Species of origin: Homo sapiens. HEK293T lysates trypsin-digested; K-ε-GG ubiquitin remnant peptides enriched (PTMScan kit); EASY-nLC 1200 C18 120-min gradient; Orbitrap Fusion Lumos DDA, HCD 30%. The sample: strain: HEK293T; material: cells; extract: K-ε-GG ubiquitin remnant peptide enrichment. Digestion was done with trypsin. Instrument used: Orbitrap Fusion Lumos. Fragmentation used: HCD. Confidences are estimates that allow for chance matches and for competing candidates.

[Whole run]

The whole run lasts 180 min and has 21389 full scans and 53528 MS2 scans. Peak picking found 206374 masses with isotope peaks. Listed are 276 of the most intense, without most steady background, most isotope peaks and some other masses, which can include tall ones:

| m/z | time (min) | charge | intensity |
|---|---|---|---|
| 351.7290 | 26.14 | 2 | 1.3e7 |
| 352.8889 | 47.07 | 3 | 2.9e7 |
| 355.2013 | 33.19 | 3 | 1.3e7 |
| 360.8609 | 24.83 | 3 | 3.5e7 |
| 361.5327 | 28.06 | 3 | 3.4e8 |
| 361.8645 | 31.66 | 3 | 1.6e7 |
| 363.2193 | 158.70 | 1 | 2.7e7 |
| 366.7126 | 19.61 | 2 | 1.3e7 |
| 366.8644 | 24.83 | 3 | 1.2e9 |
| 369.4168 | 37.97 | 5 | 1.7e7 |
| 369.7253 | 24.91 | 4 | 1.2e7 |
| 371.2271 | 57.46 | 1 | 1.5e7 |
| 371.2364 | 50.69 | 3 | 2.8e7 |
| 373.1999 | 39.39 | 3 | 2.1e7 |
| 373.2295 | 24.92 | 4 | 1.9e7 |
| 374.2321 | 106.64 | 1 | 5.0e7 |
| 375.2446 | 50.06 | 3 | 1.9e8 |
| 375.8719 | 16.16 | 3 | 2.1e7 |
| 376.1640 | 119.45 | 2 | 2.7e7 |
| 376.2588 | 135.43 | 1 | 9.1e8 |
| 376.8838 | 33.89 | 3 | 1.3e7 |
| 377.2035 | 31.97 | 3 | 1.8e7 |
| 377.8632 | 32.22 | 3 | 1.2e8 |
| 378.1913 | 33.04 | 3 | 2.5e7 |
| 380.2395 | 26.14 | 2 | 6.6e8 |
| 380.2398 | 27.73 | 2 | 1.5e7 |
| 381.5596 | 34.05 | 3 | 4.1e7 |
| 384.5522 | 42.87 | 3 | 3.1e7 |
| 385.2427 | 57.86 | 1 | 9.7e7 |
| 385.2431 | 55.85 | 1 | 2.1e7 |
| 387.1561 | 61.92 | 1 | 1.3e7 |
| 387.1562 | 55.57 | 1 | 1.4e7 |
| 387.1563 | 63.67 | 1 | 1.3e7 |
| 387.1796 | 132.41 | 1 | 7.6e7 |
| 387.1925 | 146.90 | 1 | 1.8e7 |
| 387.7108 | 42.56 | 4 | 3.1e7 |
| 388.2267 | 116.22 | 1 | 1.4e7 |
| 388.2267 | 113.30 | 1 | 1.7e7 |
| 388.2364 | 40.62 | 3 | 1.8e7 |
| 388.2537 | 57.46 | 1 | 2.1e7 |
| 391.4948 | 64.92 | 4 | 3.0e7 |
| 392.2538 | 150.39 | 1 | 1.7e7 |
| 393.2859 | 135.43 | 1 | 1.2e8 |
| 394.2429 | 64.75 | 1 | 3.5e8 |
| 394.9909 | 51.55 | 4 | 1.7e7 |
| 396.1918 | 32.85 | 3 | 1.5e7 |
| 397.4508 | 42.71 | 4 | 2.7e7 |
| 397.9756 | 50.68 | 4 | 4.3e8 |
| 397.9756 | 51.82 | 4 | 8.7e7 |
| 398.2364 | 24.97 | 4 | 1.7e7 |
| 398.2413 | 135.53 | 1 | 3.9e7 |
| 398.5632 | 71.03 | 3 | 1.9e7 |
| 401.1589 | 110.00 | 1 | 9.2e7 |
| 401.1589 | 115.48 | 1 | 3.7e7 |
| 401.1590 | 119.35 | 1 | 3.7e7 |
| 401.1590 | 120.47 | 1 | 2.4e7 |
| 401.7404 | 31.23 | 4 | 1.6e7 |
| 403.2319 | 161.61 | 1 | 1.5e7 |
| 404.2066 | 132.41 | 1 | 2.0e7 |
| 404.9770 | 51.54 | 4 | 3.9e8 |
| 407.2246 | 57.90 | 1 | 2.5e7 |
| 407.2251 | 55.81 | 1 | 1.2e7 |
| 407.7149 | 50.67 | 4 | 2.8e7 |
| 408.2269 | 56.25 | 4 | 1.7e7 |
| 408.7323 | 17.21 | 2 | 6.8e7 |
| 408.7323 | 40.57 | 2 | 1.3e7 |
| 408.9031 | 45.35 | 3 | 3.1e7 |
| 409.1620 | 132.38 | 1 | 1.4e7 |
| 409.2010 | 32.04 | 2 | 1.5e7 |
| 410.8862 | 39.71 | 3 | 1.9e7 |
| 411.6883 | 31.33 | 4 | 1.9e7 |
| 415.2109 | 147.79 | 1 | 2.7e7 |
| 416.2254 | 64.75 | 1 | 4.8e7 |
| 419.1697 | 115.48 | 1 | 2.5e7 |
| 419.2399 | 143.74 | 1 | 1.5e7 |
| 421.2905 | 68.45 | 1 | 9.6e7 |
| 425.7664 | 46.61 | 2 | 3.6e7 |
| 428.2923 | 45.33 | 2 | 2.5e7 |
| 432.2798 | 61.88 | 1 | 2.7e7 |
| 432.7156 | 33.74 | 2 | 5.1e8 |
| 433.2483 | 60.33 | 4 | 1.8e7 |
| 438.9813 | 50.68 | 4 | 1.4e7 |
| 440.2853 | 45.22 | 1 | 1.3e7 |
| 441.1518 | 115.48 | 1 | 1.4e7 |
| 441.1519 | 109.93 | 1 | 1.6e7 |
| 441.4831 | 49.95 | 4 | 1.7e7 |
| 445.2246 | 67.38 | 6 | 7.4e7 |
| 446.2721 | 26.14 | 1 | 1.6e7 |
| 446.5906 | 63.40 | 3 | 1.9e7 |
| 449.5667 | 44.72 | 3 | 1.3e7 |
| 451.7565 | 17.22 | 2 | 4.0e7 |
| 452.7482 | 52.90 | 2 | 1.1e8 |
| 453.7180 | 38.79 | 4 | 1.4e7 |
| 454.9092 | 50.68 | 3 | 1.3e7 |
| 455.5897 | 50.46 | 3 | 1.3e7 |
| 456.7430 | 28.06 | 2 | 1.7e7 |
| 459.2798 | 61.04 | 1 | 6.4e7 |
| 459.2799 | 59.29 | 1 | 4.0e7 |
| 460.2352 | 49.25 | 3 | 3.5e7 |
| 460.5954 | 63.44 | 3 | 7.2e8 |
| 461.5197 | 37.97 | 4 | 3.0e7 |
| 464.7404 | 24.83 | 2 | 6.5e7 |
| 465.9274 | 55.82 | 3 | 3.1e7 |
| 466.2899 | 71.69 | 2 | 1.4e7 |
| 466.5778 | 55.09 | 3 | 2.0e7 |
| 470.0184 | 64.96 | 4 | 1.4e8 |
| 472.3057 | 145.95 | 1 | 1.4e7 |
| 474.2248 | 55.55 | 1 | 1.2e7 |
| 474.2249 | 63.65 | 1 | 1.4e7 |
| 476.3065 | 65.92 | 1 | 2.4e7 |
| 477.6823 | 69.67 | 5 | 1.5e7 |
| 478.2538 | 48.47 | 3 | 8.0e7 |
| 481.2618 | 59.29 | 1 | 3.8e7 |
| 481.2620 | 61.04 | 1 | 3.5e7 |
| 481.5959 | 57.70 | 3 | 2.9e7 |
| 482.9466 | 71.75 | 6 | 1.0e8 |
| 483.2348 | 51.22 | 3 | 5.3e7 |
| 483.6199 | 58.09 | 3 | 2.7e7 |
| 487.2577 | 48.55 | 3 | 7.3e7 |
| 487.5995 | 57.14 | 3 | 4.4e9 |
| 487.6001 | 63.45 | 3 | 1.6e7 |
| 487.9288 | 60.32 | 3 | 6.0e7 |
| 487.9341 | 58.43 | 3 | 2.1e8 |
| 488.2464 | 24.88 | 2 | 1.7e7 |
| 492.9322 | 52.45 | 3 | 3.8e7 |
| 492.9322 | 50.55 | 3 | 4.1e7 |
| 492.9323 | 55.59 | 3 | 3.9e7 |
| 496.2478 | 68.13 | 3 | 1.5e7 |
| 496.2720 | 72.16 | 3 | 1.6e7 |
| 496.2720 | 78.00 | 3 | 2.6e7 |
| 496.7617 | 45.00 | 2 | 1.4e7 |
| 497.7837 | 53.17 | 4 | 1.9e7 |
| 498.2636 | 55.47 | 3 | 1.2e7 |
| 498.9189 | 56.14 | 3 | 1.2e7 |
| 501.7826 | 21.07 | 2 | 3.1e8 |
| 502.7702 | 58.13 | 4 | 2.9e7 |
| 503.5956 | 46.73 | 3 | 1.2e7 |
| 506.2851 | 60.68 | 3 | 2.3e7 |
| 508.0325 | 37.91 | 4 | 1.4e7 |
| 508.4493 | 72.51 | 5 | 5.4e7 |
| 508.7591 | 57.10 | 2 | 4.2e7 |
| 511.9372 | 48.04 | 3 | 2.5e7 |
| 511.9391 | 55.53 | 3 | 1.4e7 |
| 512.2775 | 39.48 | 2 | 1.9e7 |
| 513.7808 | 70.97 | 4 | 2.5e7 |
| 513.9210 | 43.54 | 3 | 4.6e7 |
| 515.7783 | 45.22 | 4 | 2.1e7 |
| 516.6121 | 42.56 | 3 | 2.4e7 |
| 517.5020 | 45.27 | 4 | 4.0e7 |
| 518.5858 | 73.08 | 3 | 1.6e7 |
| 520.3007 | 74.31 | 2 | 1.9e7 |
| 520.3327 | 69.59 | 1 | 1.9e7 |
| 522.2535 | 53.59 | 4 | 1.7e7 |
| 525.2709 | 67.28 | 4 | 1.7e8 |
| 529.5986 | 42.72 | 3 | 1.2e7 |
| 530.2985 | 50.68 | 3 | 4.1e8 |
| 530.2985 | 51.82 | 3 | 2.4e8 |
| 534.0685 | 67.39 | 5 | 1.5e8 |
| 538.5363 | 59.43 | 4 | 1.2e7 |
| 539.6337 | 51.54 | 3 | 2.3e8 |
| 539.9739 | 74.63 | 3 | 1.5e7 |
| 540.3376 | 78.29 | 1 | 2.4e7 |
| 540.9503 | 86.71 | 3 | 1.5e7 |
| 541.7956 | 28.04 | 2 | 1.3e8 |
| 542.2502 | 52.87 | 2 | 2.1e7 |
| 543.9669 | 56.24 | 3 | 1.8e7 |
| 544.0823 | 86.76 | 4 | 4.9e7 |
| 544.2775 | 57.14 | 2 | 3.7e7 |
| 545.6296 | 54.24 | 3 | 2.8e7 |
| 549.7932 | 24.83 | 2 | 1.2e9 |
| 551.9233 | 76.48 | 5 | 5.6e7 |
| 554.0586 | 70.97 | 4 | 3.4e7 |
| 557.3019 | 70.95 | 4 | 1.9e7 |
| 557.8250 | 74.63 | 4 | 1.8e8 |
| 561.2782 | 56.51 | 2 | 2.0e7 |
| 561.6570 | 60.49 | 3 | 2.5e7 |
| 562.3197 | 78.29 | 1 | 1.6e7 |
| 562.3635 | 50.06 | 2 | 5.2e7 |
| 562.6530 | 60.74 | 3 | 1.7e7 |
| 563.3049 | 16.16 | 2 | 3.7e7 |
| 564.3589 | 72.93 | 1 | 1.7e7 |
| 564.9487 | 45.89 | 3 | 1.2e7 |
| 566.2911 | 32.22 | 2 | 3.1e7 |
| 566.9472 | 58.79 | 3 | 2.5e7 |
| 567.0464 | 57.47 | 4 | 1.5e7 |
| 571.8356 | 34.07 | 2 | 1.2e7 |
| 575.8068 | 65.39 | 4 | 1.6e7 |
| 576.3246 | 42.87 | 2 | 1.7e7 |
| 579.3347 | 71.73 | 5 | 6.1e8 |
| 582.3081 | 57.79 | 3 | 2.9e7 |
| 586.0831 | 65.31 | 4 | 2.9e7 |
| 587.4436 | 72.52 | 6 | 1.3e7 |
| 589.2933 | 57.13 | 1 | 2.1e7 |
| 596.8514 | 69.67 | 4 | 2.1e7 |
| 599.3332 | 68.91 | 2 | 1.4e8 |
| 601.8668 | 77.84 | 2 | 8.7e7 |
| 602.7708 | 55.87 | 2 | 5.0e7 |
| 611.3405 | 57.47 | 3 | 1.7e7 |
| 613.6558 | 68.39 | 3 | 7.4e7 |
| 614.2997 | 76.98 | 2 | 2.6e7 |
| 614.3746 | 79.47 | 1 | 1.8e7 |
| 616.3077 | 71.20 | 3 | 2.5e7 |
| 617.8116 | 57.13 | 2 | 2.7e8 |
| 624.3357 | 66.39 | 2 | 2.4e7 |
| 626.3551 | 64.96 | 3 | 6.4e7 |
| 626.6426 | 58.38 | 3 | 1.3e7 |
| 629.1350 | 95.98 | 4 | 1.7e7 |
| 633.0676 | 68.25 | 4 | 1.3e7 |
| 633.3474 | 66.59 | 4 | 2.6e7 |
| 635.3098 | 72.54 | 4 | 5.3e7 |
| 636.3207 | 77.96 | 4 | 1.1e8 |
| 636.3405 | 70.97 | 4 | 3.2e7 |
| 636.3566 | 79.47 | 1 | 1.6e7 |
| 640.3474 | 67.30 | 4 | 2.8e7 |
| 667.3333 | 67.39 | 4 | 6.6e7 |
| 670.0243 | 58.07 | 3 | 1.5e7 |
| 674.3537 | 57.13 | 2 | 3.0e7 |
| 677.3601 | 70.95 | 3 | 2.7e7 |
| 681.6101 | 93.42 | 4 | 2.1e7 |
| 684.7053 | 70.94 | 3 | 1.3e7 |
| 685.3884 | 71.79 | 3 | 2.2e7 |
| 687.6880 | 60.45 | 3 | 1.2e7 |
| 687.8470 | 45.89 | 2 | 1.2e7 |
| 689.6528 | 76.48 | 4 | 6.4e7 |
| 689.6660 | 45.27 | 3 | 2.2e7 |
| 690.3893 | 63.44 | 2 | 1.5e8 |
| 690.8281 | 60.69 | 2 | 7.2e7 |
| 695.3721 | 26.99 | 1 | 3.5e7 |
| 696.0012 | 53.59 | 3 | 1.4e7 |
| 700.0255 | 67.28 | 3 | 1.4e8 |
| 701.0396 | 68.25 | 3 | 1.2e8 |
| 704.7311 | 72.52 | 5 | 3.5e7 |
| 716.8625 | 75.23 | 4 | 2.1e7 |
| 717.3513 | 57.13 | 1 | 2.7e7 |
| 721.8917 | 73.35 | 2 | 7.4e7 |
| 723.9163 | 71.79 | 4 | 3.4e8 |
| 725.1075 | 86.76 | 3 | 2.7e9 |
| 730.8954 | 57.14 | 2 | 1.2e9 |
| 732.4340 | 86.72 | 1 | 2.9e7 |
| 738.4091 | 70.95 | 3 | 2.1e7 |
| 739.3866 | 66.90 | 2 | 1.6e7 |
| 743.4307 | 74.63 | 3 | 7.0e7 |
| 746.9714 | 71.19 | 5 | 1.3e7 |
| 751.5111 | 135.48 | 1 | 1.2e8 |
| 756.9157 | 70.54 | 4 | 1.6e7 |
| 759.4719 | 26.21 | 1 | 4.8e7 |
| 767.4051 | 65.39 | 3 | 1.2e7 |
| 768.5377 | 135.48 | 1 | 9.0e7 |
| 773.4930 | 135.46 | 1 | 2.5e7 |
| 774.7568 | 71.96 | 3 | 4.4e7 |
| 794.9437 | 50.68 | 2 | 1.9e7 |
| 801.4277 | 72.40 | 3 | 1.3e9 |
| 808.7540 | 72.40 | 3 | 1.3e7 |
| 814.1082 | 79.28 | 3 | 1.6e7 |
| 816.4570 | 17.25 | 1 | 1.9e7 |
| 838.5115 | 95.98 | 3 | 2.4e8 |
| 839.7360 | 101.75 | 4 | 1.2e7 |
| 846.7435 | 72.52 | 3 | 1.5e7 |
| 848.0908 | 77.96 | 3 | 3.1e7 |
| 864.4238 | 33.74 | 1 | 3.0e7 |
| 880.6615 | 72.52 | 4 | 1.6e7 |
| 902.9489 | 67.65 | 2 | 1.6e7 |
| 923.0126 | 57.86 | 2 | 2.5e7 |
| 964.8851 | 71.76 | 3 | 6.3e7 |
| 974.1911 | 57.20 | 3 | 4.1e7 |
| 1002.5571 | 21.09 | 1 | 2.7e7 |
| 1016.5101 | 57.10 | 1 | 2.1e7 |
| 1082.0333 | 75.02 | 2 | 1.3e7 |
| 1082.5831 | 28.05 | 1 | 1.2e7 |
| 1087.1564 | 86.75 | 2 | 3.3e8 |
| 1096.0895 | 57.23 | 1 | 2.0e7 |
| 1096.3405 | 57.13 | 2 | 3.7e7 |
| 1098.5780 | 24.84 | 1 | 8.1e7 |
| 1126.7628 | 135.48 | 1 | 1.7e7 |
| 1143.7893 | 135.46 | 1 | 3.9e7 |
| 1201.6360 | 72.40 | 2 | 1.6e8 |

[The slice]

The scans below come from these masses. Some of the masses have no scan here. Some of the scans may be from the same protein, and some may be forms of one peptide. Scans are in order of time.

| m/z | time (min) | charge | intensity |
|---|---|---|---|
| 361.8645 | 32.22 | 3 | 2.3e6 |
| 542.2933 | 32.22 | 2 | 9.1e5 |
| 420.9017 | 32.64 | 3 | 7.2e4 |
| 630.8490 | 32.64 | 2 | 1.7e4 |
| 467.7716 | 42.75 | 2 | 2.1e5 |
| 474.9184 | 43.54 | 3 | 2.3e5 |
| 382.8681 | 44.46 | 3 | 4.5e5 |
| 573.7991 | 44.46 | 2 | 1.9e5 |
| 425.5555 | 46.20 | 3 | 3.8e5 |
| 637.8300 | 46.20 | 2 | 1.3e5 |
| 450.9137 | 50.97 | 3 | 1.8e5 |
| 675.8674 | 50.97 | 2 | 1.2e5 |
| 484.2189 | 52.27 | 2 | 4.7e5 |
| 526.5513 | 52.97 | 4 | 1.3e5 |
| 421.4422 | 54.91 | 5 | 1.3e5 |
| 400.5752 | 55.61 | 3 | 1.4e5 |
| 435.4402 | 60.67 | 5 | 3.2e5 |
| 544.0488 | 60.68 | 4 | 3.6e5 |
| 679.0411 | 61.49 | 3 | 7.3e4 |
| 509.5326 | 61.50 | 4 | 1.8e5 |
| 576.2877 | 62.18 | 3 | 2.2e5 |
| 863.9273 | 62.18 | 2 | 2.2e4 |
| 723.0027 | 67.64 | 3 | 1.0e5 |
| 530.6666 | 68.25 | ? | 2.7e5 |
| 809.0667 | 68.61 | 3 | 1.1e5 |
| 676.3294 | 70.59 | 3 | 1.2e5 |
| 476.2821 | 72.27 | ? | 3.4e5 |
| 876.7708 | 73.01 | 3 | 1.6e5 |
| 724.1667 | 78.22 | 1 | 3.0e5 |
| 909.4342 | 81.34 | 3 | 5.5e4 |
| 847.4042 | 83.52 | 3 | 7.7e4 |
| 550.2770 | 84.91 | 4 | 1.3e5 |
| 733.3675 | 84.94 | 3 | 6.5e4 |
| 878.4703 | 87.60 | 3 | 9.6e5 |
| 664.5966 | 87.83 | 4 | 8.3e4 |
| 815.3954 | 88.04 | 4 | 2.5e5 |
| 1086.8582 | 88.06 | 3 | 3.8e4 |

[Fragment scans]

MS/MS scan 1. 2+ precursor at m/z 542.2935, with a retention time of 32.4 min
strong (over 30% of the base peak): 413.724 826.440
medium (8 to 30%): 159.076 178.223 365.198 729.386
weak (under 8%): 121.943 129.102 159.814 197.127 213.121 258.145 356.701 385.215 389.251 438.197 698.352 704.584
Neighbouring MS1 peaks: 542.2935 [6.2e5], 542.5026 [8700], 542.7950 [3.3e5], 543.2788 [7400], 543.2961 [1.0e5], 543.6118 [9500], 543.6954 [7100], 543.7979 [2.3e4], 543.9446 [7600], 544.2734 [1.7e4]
Proposed sequence: SAVPPGADK[GG]K
Reliability: good
Source protein: Small ribosomal subunit protein eS10 (RPS10, P46783)
Ions assigned: 129.10 y1-H2O | 159.08 b2 | 197.13 internal VP | 258.15 b3 | 365.20 y6 2+ | 389.25 y2 | 413.72 y7 2+ | 438.20 internal PPGAD | 729.39 y6 | 826.44 y7

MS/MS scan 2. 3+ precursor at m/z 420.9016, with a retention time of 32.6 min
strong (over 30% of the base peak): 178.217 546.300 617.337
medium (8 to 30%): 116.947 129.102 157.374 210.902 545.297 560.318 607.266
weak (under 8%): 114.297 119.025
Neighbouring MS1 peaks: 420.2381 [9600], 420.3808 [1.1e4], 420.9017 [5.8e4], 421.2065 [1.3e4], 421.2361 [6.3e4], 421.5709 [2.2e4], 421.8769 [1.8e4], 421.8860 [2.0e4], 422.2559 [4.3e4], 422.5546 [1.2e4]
Proposed sequence: KTLDSVAK[GG]ER
Reliability: good
Source protein: Prelamin-A/C (LMNA, P02545)
Ions assigned: 545.30 b5 | 546.30 y3 | 617.34 y4

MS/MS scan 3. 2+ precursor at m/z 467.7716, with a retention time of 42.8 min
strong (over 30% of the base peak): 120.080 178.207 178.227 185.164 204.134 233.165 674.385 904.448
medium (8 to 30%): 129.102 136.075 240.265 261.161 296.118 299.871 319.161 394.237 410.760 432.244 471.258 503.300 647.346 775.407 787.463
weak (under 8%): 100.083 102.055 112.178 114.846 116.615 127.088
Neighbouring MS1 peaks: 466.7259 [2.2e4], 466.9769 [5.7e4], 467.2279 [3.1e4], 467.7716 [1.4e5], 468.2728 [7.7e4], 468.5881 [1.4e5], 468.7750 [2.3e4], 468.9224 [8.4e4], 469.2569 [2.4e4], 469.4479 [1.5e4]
Proposed sequence: FIK[GG]IDGK
Reliability: tentative
Other possibilities: FLK[GG]IDGK (tentative)
Source protein: Small ribosomal subunit protein eS4, X isoform (RPS4X, P62701) (or a close relative)
Ions assigned (best match): 120.08 imm. F | 129.10 y1-H2O | 204.13 y2 | 233.17 a2 | 261.16 b2 | 319.16 y3 | 394.24 y6 2+ | 432.24 y4 | 471.26 internal K[GG]ID | 503.30 b3 | 674.39 y5 | 787.46 y6

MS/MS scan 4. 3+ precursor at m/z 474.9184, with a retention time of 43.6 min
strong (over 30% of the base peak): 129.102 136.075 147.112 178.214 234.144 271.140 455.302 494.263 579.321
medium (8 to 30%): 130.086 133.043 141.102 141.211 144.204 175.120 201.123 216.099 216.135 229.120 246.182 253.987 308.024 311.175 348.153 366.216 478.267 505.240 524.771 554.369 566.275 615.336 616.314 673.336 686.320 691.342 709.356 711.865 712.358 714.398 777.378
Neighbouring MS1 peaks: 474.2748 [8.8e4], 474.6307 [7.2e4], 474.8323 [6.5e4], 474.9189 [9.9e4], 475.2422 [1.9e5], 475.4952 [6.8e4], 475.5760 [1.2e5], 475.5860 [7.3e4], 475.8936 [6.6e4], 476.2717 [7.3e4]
Proposed sequence: VK[GG]IVC[Carbamidomethyl]SQPYSK
Reliability: firm
Source protein: DNA repair protein XRCC1 (XRCC1, P18887)
Ions assigned: 129.10 y1-H2O | 130.09 y1-NH3 | 133.04 imm. C(cam) | 136.08 imm. Y | 147.11 y1 | 216.14 y2-H2O | 234.14 y2 | 455.30 b3 | 494.26 y4 | 554.37 b4 | 691.34 y6-H2O | 709.36 y6 | 714.40 b5

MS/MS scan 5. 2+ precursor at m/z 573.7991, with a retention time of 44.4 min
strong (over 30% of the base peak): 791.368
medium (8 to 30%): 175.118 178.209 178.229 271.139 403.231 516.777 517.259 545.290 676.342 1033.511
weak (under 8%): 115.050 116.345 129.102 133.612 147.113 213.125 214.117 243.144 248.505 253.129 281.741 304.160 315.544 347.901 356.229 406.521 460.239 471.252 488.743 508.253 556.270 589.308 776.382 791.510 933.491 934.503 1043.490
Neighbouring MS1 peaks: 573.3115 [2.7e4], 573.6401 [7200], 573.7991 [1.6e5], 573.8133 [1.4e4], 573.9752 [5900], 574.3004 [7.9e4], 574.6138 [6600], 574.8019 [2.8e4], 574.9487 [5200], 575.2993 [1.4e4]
Proposed sequence: LK[GG]DSWVER
Reliability: firm
Source protein: Lanosterol 14-alpha demethylase (CYP51A1, Q16850)
Ions assigned: 175.12 y1 | 271.14 b4-NH3 2+ | 304.16 y2 | 356.23 b2 | 403.23 y3 | 471.25 b3 | 508.25 y7-H2O 2+ | 517.26 y7 2+ | 589.31 y4 | 676.34 y5 | 791.37 y6 | 1033.51 y7

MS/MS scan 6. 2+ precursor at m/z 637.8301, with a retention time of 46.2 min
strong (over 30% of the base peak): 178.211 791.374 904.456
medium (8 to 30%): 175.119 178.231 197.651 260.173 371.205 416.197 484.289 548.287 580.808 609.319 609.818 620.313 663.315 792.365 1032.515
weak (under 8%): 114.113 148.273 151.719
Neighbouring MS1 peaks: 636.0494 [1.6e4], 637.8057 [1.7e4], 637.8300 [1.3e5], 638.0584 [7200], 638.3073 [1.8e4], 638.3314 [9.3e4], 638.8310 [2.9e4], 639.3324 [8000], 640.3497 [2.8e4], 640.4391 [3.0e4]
Proposed sequence: K[GG]QLQDEMLR
Reliability: firm
Source protein: Prelamin-A/C (LMNA, P02545)
Ions assigned: 175.12 y1 | 371.21 b2 | 484.29 b3 | 548.29 y4 | 663.32 y5 | 791.37 y6 | 904.46 y7 | 1032.52 y8

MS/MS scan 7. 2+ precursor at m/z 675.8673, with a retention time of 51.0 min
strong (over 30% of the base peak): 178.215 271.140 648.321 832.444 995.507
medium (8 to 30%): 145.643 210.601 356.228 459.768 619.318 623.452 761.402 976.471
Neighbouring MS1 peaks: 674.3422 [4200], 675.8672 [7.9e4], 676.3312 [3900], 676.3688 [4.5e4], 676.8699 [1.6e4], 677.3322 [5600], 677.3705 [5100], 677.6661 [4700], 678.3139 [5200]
Proposed sequence: LK[GG]YALTGDEVK
Reliability: firm
Source protein: Small ribosomal subunit protein eS4, X isoform (RPS4X, P62701) (or a close relative)
Ions assigned: 356.23 b2 | 619.32 y10 2+ | 648.32 y6 | 761.40 y7 | 832.44 y8 | 995.51 y9

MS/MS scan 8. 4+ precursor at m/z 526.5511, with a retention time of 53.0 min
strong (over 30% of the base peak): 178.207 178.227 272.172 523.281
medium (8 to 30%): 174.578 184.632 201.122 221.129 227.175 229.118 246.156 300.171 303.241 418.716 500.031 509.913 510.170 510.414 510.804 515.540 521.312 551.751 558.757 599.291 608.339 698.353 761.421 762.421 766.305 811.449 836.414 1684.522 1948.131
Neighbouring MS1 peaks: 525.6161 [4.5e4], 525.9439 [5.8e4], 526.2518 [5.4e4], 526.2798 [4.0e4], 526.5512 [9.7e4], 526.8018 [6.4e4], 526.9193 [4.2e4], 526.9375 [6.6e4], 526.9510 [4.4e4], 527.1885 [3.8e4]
Proposed sequence: K[GG]IFVGTKGIPHLVTHDAR
Reliability: fair
Other possibilities: KIFVGTK[GG]GIPHLVTHDAR (speculative)
Source protein: Small ribosomal subunit protein eS4, X isoform (RPS4X, P62701)
Ions assigned (best match): 246.16 y2 | 521.31 b9-NH3 2+ | 523.28 y9 2+ | 599.29 y5 | 608.34 y11 2+ | 698.35 y6 | 811.45 y7

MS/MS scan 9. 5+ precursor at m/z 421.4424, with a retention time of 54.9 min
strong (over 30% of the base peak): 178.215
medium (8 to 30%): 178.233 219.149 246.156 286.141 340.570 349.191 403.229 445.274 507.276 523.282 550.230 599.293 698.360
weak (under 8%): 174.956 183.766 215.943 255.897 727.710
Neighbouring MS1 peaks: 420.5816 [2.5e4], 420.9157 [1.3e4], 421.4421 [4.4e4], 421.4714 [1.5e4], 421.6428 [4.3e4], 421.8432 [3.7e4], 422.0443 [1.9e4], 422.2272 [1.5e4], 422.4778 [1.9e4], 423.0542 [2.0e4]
Proposed sequence: K[GG]IFVGTKGIPHLVTHDAR
Reliability: speculative
Other possibilities: KIFVGTK[GG]GIPHLVTHDAR (speculative)
Source protein: Small ribosomal subunit protein eS4, X isoform (RPS4X, P62701), if the peptide is right
Ions assigned (best match): 246.16 y2 | 349.19 y9 3+ | 523.28 y9 2+ | 599.29 y5 | 698.36 y6

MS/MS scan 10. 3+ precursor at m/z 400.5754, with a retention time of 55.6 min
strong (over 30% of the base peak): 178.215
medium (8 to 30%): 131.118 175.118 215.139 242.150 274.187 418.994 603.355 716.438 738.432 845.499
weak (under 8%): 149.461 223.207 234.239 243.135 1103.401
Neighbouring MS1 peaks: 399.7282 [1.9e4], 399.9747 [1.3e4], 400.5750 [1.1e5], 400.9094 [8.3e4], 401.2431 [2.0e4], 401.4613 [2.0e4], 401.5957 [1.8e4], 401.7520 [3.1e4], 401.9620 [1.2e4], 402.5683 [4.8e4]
Proposed sequence: LQLELSK[GG]VR
Reliability: firm
Source protein: Prelamin-A/C (LMNA, P02545)
Ions assigned: 175.12 y1 | 242.15 b2 | 274.19 y2 | 603.36 y4 | 716.44 y5

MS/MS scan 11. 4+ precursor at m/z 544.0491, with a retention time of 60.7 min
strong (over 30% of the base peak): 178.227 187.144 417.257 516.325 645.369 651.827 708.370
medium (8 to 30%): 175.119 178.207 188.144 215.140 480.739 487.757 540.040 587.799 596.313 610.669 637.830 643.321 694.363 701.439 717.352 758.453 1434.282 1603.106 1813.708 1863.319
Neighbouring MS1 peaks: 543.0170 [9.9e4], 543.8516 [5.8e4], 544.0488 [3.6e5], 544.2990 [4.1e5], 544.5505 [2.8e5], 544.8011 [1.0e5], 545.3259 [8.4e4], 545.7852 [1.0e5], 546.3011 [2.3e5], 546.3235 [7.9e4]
Proposed sequence: TLEHLQLSHDQLLEVK[GG]R
Reliability: firm
Source protein: Hexokinase-2 (HK2, P52789)
Ions assigned: 175.12 y1 | 187.14 a2 | 215.14 b2 | 417.26 y2 | 516.33 y3 | 587.80 b10 2+ | 610.67 y14 3+ | 645.37 y4 | 651.83 b11 2+ | 708.37 b12 2+ | 758.45 y5

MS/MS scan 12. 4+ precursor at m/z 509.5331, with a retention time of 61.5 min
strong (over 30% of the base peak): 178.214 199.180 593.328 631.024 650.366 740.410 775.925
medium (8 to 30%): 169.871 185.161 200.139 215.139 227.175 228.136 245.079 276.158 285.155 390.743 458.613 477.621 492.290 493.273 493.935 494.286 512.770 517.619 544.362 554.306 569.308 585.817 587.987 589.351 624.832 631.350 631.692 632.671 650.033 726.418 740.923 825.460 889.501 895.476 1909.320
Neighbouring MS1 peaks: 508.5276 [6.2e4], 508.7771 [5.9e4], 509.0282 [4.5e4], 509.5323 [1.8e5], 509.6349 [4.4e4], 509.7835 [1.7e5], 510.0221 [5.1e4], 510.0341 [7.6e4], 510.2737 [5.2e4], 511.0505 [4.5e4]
Proposed sequence: SGLNIAHFK[GG]QHVSIIEK
Reliability: good
Source protein: Lanosterol 14-alpha demethylase (CYP51A1, Q16850)
Ions assigned: 276.16 y2 | 285.16 internal GLN | 493.94 y11 3+ | 517.62 y12 3+ | 589.35 y5 | 593.33 y14 3+ | 631.02 y15 3+ | 650.03 y16 3+ | 650.37 y16 3+ isotope | 740.41 y11 2+ | 775.93 y12 2+ | 889.50 y14 2+

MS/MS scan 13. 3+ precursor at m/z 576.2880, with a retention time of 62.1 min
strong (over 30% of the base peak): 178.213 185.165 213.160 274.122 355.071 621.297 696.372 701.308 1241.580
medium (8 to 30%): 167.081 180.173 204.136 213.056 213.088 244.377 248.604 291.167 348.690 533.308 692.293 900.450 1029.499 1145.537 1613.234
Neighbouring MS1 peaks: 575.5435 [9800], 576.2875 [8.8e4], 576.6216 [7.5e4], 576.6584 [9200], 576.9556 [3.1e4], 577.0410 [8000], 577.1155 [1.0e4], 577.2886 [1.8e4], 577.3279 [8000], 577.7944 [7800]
Proposed sequence: LVIC[Carbamidomethyl]PDEGFYK[GG]SGK
Reliability: firm
Source protein: NEDD8-conjugating enzyme Ubc12 (UBE2M, P61081)
Ions assigned: 185.17 a2 | 204.14 y2 | 213.09 internal PD | 213.16 b2 | 274.12 internal IC[Carbamidomethyl] | 291.17 y3 | 348.69 y5 2+ | 533.31 y4 | 621.30 y10 2+ | 692.29 y11-H2O 2+ | 696.37 y5 | 701.31 y11 2+ | 900.45 y7 | 1029.50 y8 | 1241.58 y10

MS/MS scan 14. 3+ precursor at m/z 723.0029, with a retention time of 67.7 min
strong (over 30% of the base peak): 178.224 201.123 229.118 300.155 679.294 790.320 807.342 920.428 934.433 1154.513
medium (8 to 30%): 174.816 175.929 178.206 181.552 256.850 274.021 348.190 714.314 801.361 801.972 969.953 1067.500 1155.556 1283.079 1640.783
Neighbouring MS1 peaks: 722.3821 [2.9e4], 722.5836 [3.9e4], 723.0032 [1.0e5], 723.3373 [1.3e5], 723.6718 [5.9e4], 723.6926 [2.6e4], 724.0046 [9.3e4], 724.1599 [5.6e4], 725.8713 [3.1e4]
Proposed sequence: DLAPK[GG]C[Carbamidomethyl]DVSFLQSEDGSGK
Reliability: good
Source protein: Hexokinase-2 (HK2, P52789)
Ions assigned: 201.12 a2 | 229.12 b2 | 300.16 b3 | 348.19 y4 | 679.29 y7 | 790.32 y8-NH3 | 801.36 internal PK[GG]C[Carbamidomethyl]DVS | 807.34 y8 | 920.43 y9 | 934.43 y16 2+ | 969.95 y17 2+ | 1067.50 y10 | 1154.51 y11

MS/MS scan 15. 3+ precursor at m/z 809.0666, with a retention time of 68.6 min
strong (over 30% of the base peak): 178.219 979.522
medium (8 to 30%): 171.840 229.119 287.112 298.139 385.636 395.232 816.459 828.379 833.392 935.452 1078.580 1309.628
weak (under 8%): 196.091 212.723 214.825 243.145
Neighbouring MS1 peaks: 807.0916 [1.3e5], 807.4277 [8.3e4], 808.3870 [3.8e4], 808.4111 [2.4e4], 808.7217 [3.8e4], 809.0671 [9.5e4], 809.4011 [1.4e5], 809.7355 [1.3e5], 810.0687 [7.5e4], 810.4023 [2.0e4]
Proposed sequence: LDSLQTLNAC[Carbamidomethyl]C[Carbamidomethyl]AVYGQK[GG]ELK
Reliability: tentative
Source protein: MMS19 nucleotide excision repair protein homolog (MMS19, Q96T76), if the peptide is right
Ions assigned: 229.12 b2 | 298.14 b3-H2O | 816.46 y6 | 979.52 y7 | 1078.58 y8

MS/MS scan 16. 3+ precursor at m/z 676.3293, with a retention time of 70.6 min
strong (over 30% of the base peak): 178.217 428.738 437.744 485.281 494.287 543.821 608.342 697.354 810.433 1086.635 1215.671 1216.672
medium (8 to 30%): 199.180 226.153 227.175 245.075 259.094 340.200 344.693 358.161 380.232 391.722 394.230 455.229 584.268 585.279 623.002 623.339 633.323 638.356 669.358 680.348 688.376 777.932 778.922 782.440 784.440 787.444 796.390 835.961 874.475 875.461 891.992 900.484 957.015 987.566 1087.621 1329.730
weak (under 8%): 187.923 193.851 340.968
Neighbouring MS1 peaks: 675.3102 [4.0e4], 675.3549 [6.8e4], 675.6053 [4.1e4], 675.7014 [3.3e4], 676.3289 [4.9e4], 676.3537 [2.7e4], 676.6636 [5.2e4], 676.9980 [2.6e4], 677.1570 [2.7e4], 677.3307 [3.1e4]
Proposed sequence: EELDFQK[GG]NIYSEELR
Reliability: good
Source protein: Prelamin-A/C (LMNA, P02545)
Ions assigned: 259.09 b2 | 633.32 y5 | 697.35 y10 2+ | 796.39 y6

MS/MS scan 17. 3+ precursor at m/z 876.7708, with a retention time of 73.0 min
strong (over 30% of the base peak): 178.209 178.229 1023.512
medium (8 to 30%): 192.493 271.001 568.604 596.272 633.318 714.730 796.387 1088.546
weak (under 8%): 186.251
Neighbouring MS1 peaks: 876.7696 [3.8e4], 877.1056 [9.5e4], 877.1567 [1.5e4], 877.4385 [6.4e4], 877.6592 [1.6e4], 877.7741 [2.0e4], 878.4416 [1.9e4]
Proposed sequence: LQTMKEELDFQK[GG]NIYSEELR
Reliability: tentative
Other possibilities: LQTMK[GG]EELDFQKNIYSEELR (speculative)
Source protein: Prelamin-A/C (LMNA, P02545), if the peptide is right
Ions assigned (best match): 633.32 y5 | 796.39 y6 | 1023.51 y8 | 1088.55 b9

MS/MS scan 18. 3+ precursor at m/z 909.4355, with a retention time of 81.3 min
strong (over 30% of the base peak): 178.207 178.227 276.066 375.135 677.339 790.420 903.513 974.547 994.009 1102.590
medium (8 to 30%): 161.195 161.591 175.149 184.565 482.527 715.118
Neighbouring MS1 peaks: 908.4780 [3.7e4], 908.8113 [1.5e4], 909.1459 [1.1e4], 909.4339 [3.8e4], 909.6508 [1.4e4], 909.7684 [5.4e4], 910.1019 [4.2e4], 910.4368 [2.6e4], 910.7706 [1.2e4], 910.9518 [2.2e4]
Proposed sequence: C[Carbamidomethyl]DVSFLQSEDGSGK[GG]GAALITAVAC[Carbamidomethyl]R
Reliability: good
Source protein: Hexokinase-2 (HK2, P52789)
Ions assigned: 276.07 b2 | 375.14 b3 | 677.34 y6 | 790.42 y7 | 903.51 y8 | 974.55 y9 | 1102.59 y11

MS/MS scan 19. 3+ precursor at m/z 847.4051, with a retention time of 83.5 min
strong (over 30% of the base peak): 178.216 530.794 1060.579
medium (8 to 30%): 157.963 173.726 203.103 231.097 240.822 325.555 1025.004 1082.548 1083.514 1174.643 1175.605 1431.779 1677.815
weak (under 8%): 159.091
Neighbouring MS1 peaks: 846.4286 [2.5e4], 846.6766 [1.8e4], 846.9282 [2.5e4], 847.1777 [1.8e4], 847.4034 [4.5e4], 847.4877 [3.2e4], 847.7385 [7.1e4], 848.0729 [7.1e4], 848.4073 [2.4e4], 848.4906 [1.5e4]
Proposed sequence: TEFDQEIDMGSLNPGK[GG]QLFEK
Reliability: tentative
Other possibilities: TEFDQEIDMGSLNPGKQLFEK[GG] (speculative)
Source protein: Hexokinase-2 (HK2, P52789)
Ions assigned (best match): 203.10 a2 | 231.10 b2 | 530.79 y8 2+ | 1060.58 y8 | 1174.64 y9 | 1431.78 y12 | 1677.82 y14

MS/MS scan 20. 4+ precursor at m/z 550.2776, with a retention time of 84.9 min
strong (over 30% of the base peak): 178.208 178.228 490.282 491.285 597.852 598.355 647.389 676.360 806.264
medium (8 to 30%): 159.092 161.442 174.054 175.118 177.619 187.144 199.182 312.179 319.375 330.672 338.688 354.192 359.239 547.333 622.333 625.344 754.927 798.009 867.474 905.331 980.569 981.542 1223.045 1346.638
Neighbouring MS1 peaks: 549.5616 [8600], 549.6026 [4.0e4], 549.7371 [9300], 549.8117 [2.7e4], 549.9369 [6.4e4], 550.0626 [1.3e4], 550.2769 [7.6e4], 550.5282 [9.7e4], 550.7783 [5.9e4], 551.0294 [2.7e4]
Proposed sequence: ASGC[Carbamidomethyl]EGEDVVTLLK[GG]EAIHR
Reliability: firm
Source protein: Hexokinase-2 (HK2, P52789)
Ions assigned: 175.12 y1 | 312.18 y2 | 547.33 y8 2+ | 597.85 y9 2+ | 598.36 internal LLK[GG]E | 625.34 y5 | 647.39 y10 2+ | 806.26 b8 | 867.47 y6 | 905.33 b9 | 980.57 y7

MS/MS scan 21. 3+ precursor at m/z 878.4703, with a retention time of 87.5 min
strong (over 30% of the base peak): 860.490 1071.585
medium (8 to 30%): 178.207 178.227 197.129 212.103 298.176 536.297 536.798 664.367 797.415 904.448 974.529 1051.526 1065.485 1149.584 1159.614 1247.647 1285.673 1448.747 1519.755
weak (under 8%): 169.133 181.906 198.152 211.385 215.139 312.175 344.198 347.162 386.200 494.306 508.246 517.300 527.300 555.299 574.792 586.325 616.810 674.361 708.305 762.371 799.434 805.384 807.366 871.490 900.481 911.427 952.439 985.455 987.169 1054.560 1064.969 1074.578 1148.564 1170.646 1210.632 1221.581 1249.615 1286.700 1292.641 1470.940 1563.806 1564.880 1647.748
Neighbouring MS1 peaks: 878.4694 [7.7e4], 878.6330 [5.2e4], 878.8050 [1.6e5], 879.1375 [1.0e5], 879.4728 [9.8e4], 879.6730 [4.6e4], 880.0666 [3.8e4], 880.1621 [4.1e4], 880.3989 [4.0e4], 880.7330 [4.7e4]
Proposed sequence: LTTPVFGK[GG]GVAYDVPNPVFLEQK
Reliability: firm
Source protein: Lanosterol 14-alpha demethylase (CYP51A1, Q16850)
Ions assigned: 197.13 b2-H2O | 212.10 internal PN | 215.14 b2 | 298.18 b3-H2O | 344.20 internal PVF | 386.20 y3-H2O | 494.31 b5-H2O | 517.30 y4 | 536.30 y9 2+ | 536.80 y9 2+ isotope | 586.33 internal PVFLE | 664.37 y5 | 860.49 y7 | 974.53 y8 | 1054.56 y9-NH3 | 1071.59 y9 | 1159.61 y20 2+ | 1170.65 y10 | 1285.67 y11 | 1448.75 y12

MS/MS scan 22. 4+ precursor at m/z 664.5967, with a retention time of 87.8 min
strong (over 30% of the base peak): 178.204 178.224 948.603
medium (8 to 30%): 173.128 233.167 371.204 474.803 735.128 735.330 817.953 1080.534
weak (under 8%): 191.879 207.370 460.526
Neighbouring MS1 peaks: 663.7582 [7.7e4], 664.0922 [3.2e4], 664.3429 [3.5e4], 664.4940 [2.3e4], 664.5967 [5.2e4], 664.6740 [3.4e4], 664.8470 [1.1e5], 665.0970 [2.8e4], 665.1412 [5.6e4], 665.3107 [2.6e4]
Proposed sequence: FLDGNEMTLADC[Carbamidomethyl]NLLPK[GG]LHIVK
Reliability: tentative
Other possibilities: FLDGNEMTLADC[Carbamidomethyl]NLLPKLHIVK[GG] (speculative)
Source protein: Chloride intracellular channel protein 4 (CLIC4, Q9Y696), if the peptide is right
Ions assigned (best match): 233.17 a2 | 474.80 y7 2+ | 817.95 y13 2+ | 948.60 y7 | 1080.53 b18 2+

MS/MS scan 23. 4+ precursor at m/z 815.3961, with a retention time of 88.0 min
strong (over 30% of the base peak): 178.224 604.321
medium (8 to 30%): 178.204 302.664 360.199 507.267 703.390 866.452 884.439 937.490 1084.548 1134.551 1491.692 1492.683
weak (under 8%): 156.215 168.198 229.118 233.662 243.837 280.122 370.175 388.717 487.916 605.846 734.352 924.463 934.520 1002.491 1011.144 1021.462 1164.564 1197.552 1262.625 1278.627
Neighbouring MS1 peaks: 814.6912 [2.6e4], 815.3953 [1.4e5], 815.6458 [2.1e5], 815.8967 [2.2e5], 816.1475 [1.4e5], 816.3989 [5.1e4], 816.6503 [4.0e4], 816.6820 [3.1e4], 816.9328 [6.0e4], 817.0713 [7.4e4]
Proposed sequence: LDFNPDRYLQDNPASGEK[GG]FAYVPFGAGR
Reliability: good
Source protein: Lanosterol 14-alpha demethylase (CYP51A1, Q16850)
Ions assigned: 229.12 b2 | 302.66 y6 2+ | 360.20 y4 | 370.18 internal NPAS | 507.27 y5 | 604.32 y6 | 703.39 y7 | 866.45 y8 | 884.44 y16 2+ | 937.49 y9 | 1021.46 b8 | 1084.55 y10 | 1134.55 b9 | 1262.63 b10 | 1491.69 b12 | 1492.68 b12 isotope

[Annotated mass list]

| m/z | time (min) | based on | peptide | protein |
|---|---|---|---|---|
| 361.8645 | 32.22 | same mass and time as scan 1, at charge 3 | SAVPPGADK[GG]K | RPS10 |
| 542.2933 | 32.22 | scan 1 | SAVPPGADK[GG]K | RPS10 |
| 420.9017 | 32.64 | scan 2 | KTLDSVAK[GG]ER | LMNA |
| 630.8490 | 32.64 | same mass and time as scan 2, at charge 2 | KTLDSVAK[GG]ER | LMNA |
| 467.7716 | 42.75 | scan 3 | FIK[GG]IDGK (I or L uncertain) | RPS4X (or a close relative) |
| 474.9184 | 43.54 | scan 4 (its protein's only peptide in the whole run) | VK[GG]IVC[Carbamidomethyl]SQPYSK | XRCC1 (rests on one peptide) |
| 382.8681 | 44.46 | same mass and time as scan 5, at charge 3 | LK[GG]DSWVER | CYP51A1 |
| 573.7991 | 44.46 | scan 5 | LK[GG]DSWVER | CYP51A1 |
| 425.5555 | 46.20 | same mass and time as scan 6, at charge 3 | K[GG]QLQDEMLR | LMNA |
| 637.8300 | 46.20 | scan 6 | K[GG]QLQDEMLR | LMNA |
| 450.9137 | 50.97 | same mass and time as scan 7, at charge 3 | LK[GG]YALTGDEVK | RPS4X (or a close relative) |
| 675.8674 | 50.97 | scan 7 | LK[GG]YALTGDEVK | RPS4X (or a close relative) |
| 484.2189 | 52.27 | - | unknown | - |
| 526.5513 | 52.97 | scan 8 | K[GG]IFVGTKGIPHLVTHDAR (site uncertain) | RPS4X |
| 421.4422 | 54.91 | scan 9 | K[GG]IFVGTKGIPHLVTHDAR (only a guess) | RPS4X, if the peptide is right |
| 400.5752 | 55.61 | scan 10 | LQLELSK[GG]VR | LMNA |
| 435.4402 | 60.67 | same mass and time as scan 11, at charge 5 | TLEHLQLSHDQLLEVK[GG]R | HK2 |
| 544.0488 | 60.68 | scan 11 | TLEHLQLSHDQLLEVK[GG]R | HK2 |
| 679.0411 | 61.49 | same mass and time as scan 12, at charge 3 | SGLNIAHFK[GG]QHVSIIEK | CYP51A1 |
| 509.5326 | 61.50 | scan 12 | SGLNIAHFK[GG]QHVSIIEK | CYP51A1 |
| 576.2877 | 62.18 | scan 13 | LVIC[Carbamidomethyl]PDEGFYK[GG]SGK | UBE2M |
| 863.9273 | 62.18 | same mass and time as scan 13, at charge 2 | LVIC[Carbamidomethyl]PDEGFYK[GG]SGK | UBE2M |
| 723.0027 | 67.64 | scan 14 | DLAPK[GG]C[Carbamidomethyl]DVSFLQSEDGSGK | HK2 |
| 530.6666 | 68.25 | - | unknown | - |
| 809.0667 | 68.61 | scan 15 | LDSLQTLNAC[Carbamidomethyl]C[Carbamidomethyl]AVYGQK[GG]ELK (uncertain) | MMS19, if the peptide is right |
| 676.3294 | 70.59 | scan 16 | EELDFQK[GG]NIYSEELR | LMNA |
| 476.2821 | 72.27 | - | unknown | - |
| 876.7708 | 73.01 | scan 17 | LQTMKEELDFQK[GG]NIYSEELR (only a guess) | LMNA, if the peptide is right |
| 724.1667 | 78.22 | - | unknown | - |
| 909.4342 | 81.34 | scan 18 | C[Carbamidomethyl]DVSFLQSEDGSGK[GG]GAALITAVAC[Carbamidomethyl]R | HK2 |
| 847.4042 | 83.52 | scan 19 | TEFDQEIDMGSLNPGK[GG]QLFEK (site uncertain) | HK2 |
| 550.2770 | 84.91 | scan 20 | ASGC[Carbamidomethyl]EGEDVVTLLK[GG]EAIHR | HK2 |
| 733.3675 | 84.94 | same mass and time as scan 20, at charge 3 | ASGC[Carbamidomethyl]EGEDVVTLLK[GG]EAIHR | HK2 |
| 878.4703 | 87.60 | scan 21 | LTTPVFGK[GG]GVAYDVPNPVFLEQK | CYP51A1 |
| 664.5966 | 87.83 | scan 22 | FLDGNEMTLADC[Carbamidomethyl]NLLPK[GG]LHIVK (uncertain) | CLIC4, if the peptide is right |
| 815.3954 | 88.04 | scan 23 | LDFNPDRYLQDNPASGEK[GG]FAYVPFGAGR | CYP51A1 |
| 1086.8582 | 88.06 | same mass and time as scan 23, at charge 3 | LDFNPDRYLQDNPASGEK[GG]FAYVPFGAGR | CYP51A1 |

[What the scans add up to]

- Scans 2, 6, 10 and 16: 4 peptides of Prelamin-A/C (LMNA, P02545). These scans cover residues 90-99, 102-110, 181-189 and 202-216 of its 664 residues. Scan 17 may belong here too.
- Scans 3, 7 and 8: 3 peptides of Small ribosomal subunit protein eS4, X isoform (RPS4X, P62701). These scans cover residues 52-62, 69-75 and 128-145 of its 263 residues. 2 of the peptides could also come from a close relative. Scan 9 may belong here too.
- Scans 5, 12, 21 and 23: 4 peptides of Lanosterol 14-alpha demethylase (CYP51A1, Q16850). These scans cover residues 140-162, 167-183 and 417-452 of its 509 residues.
- Scans 11, 14, 18, 19 and 20: 5 peptides of Hexokinase-2 (HK2, P52789). These scans cover residues 275-295, 473-489, 625-643 and 881-910 of its 917 residues.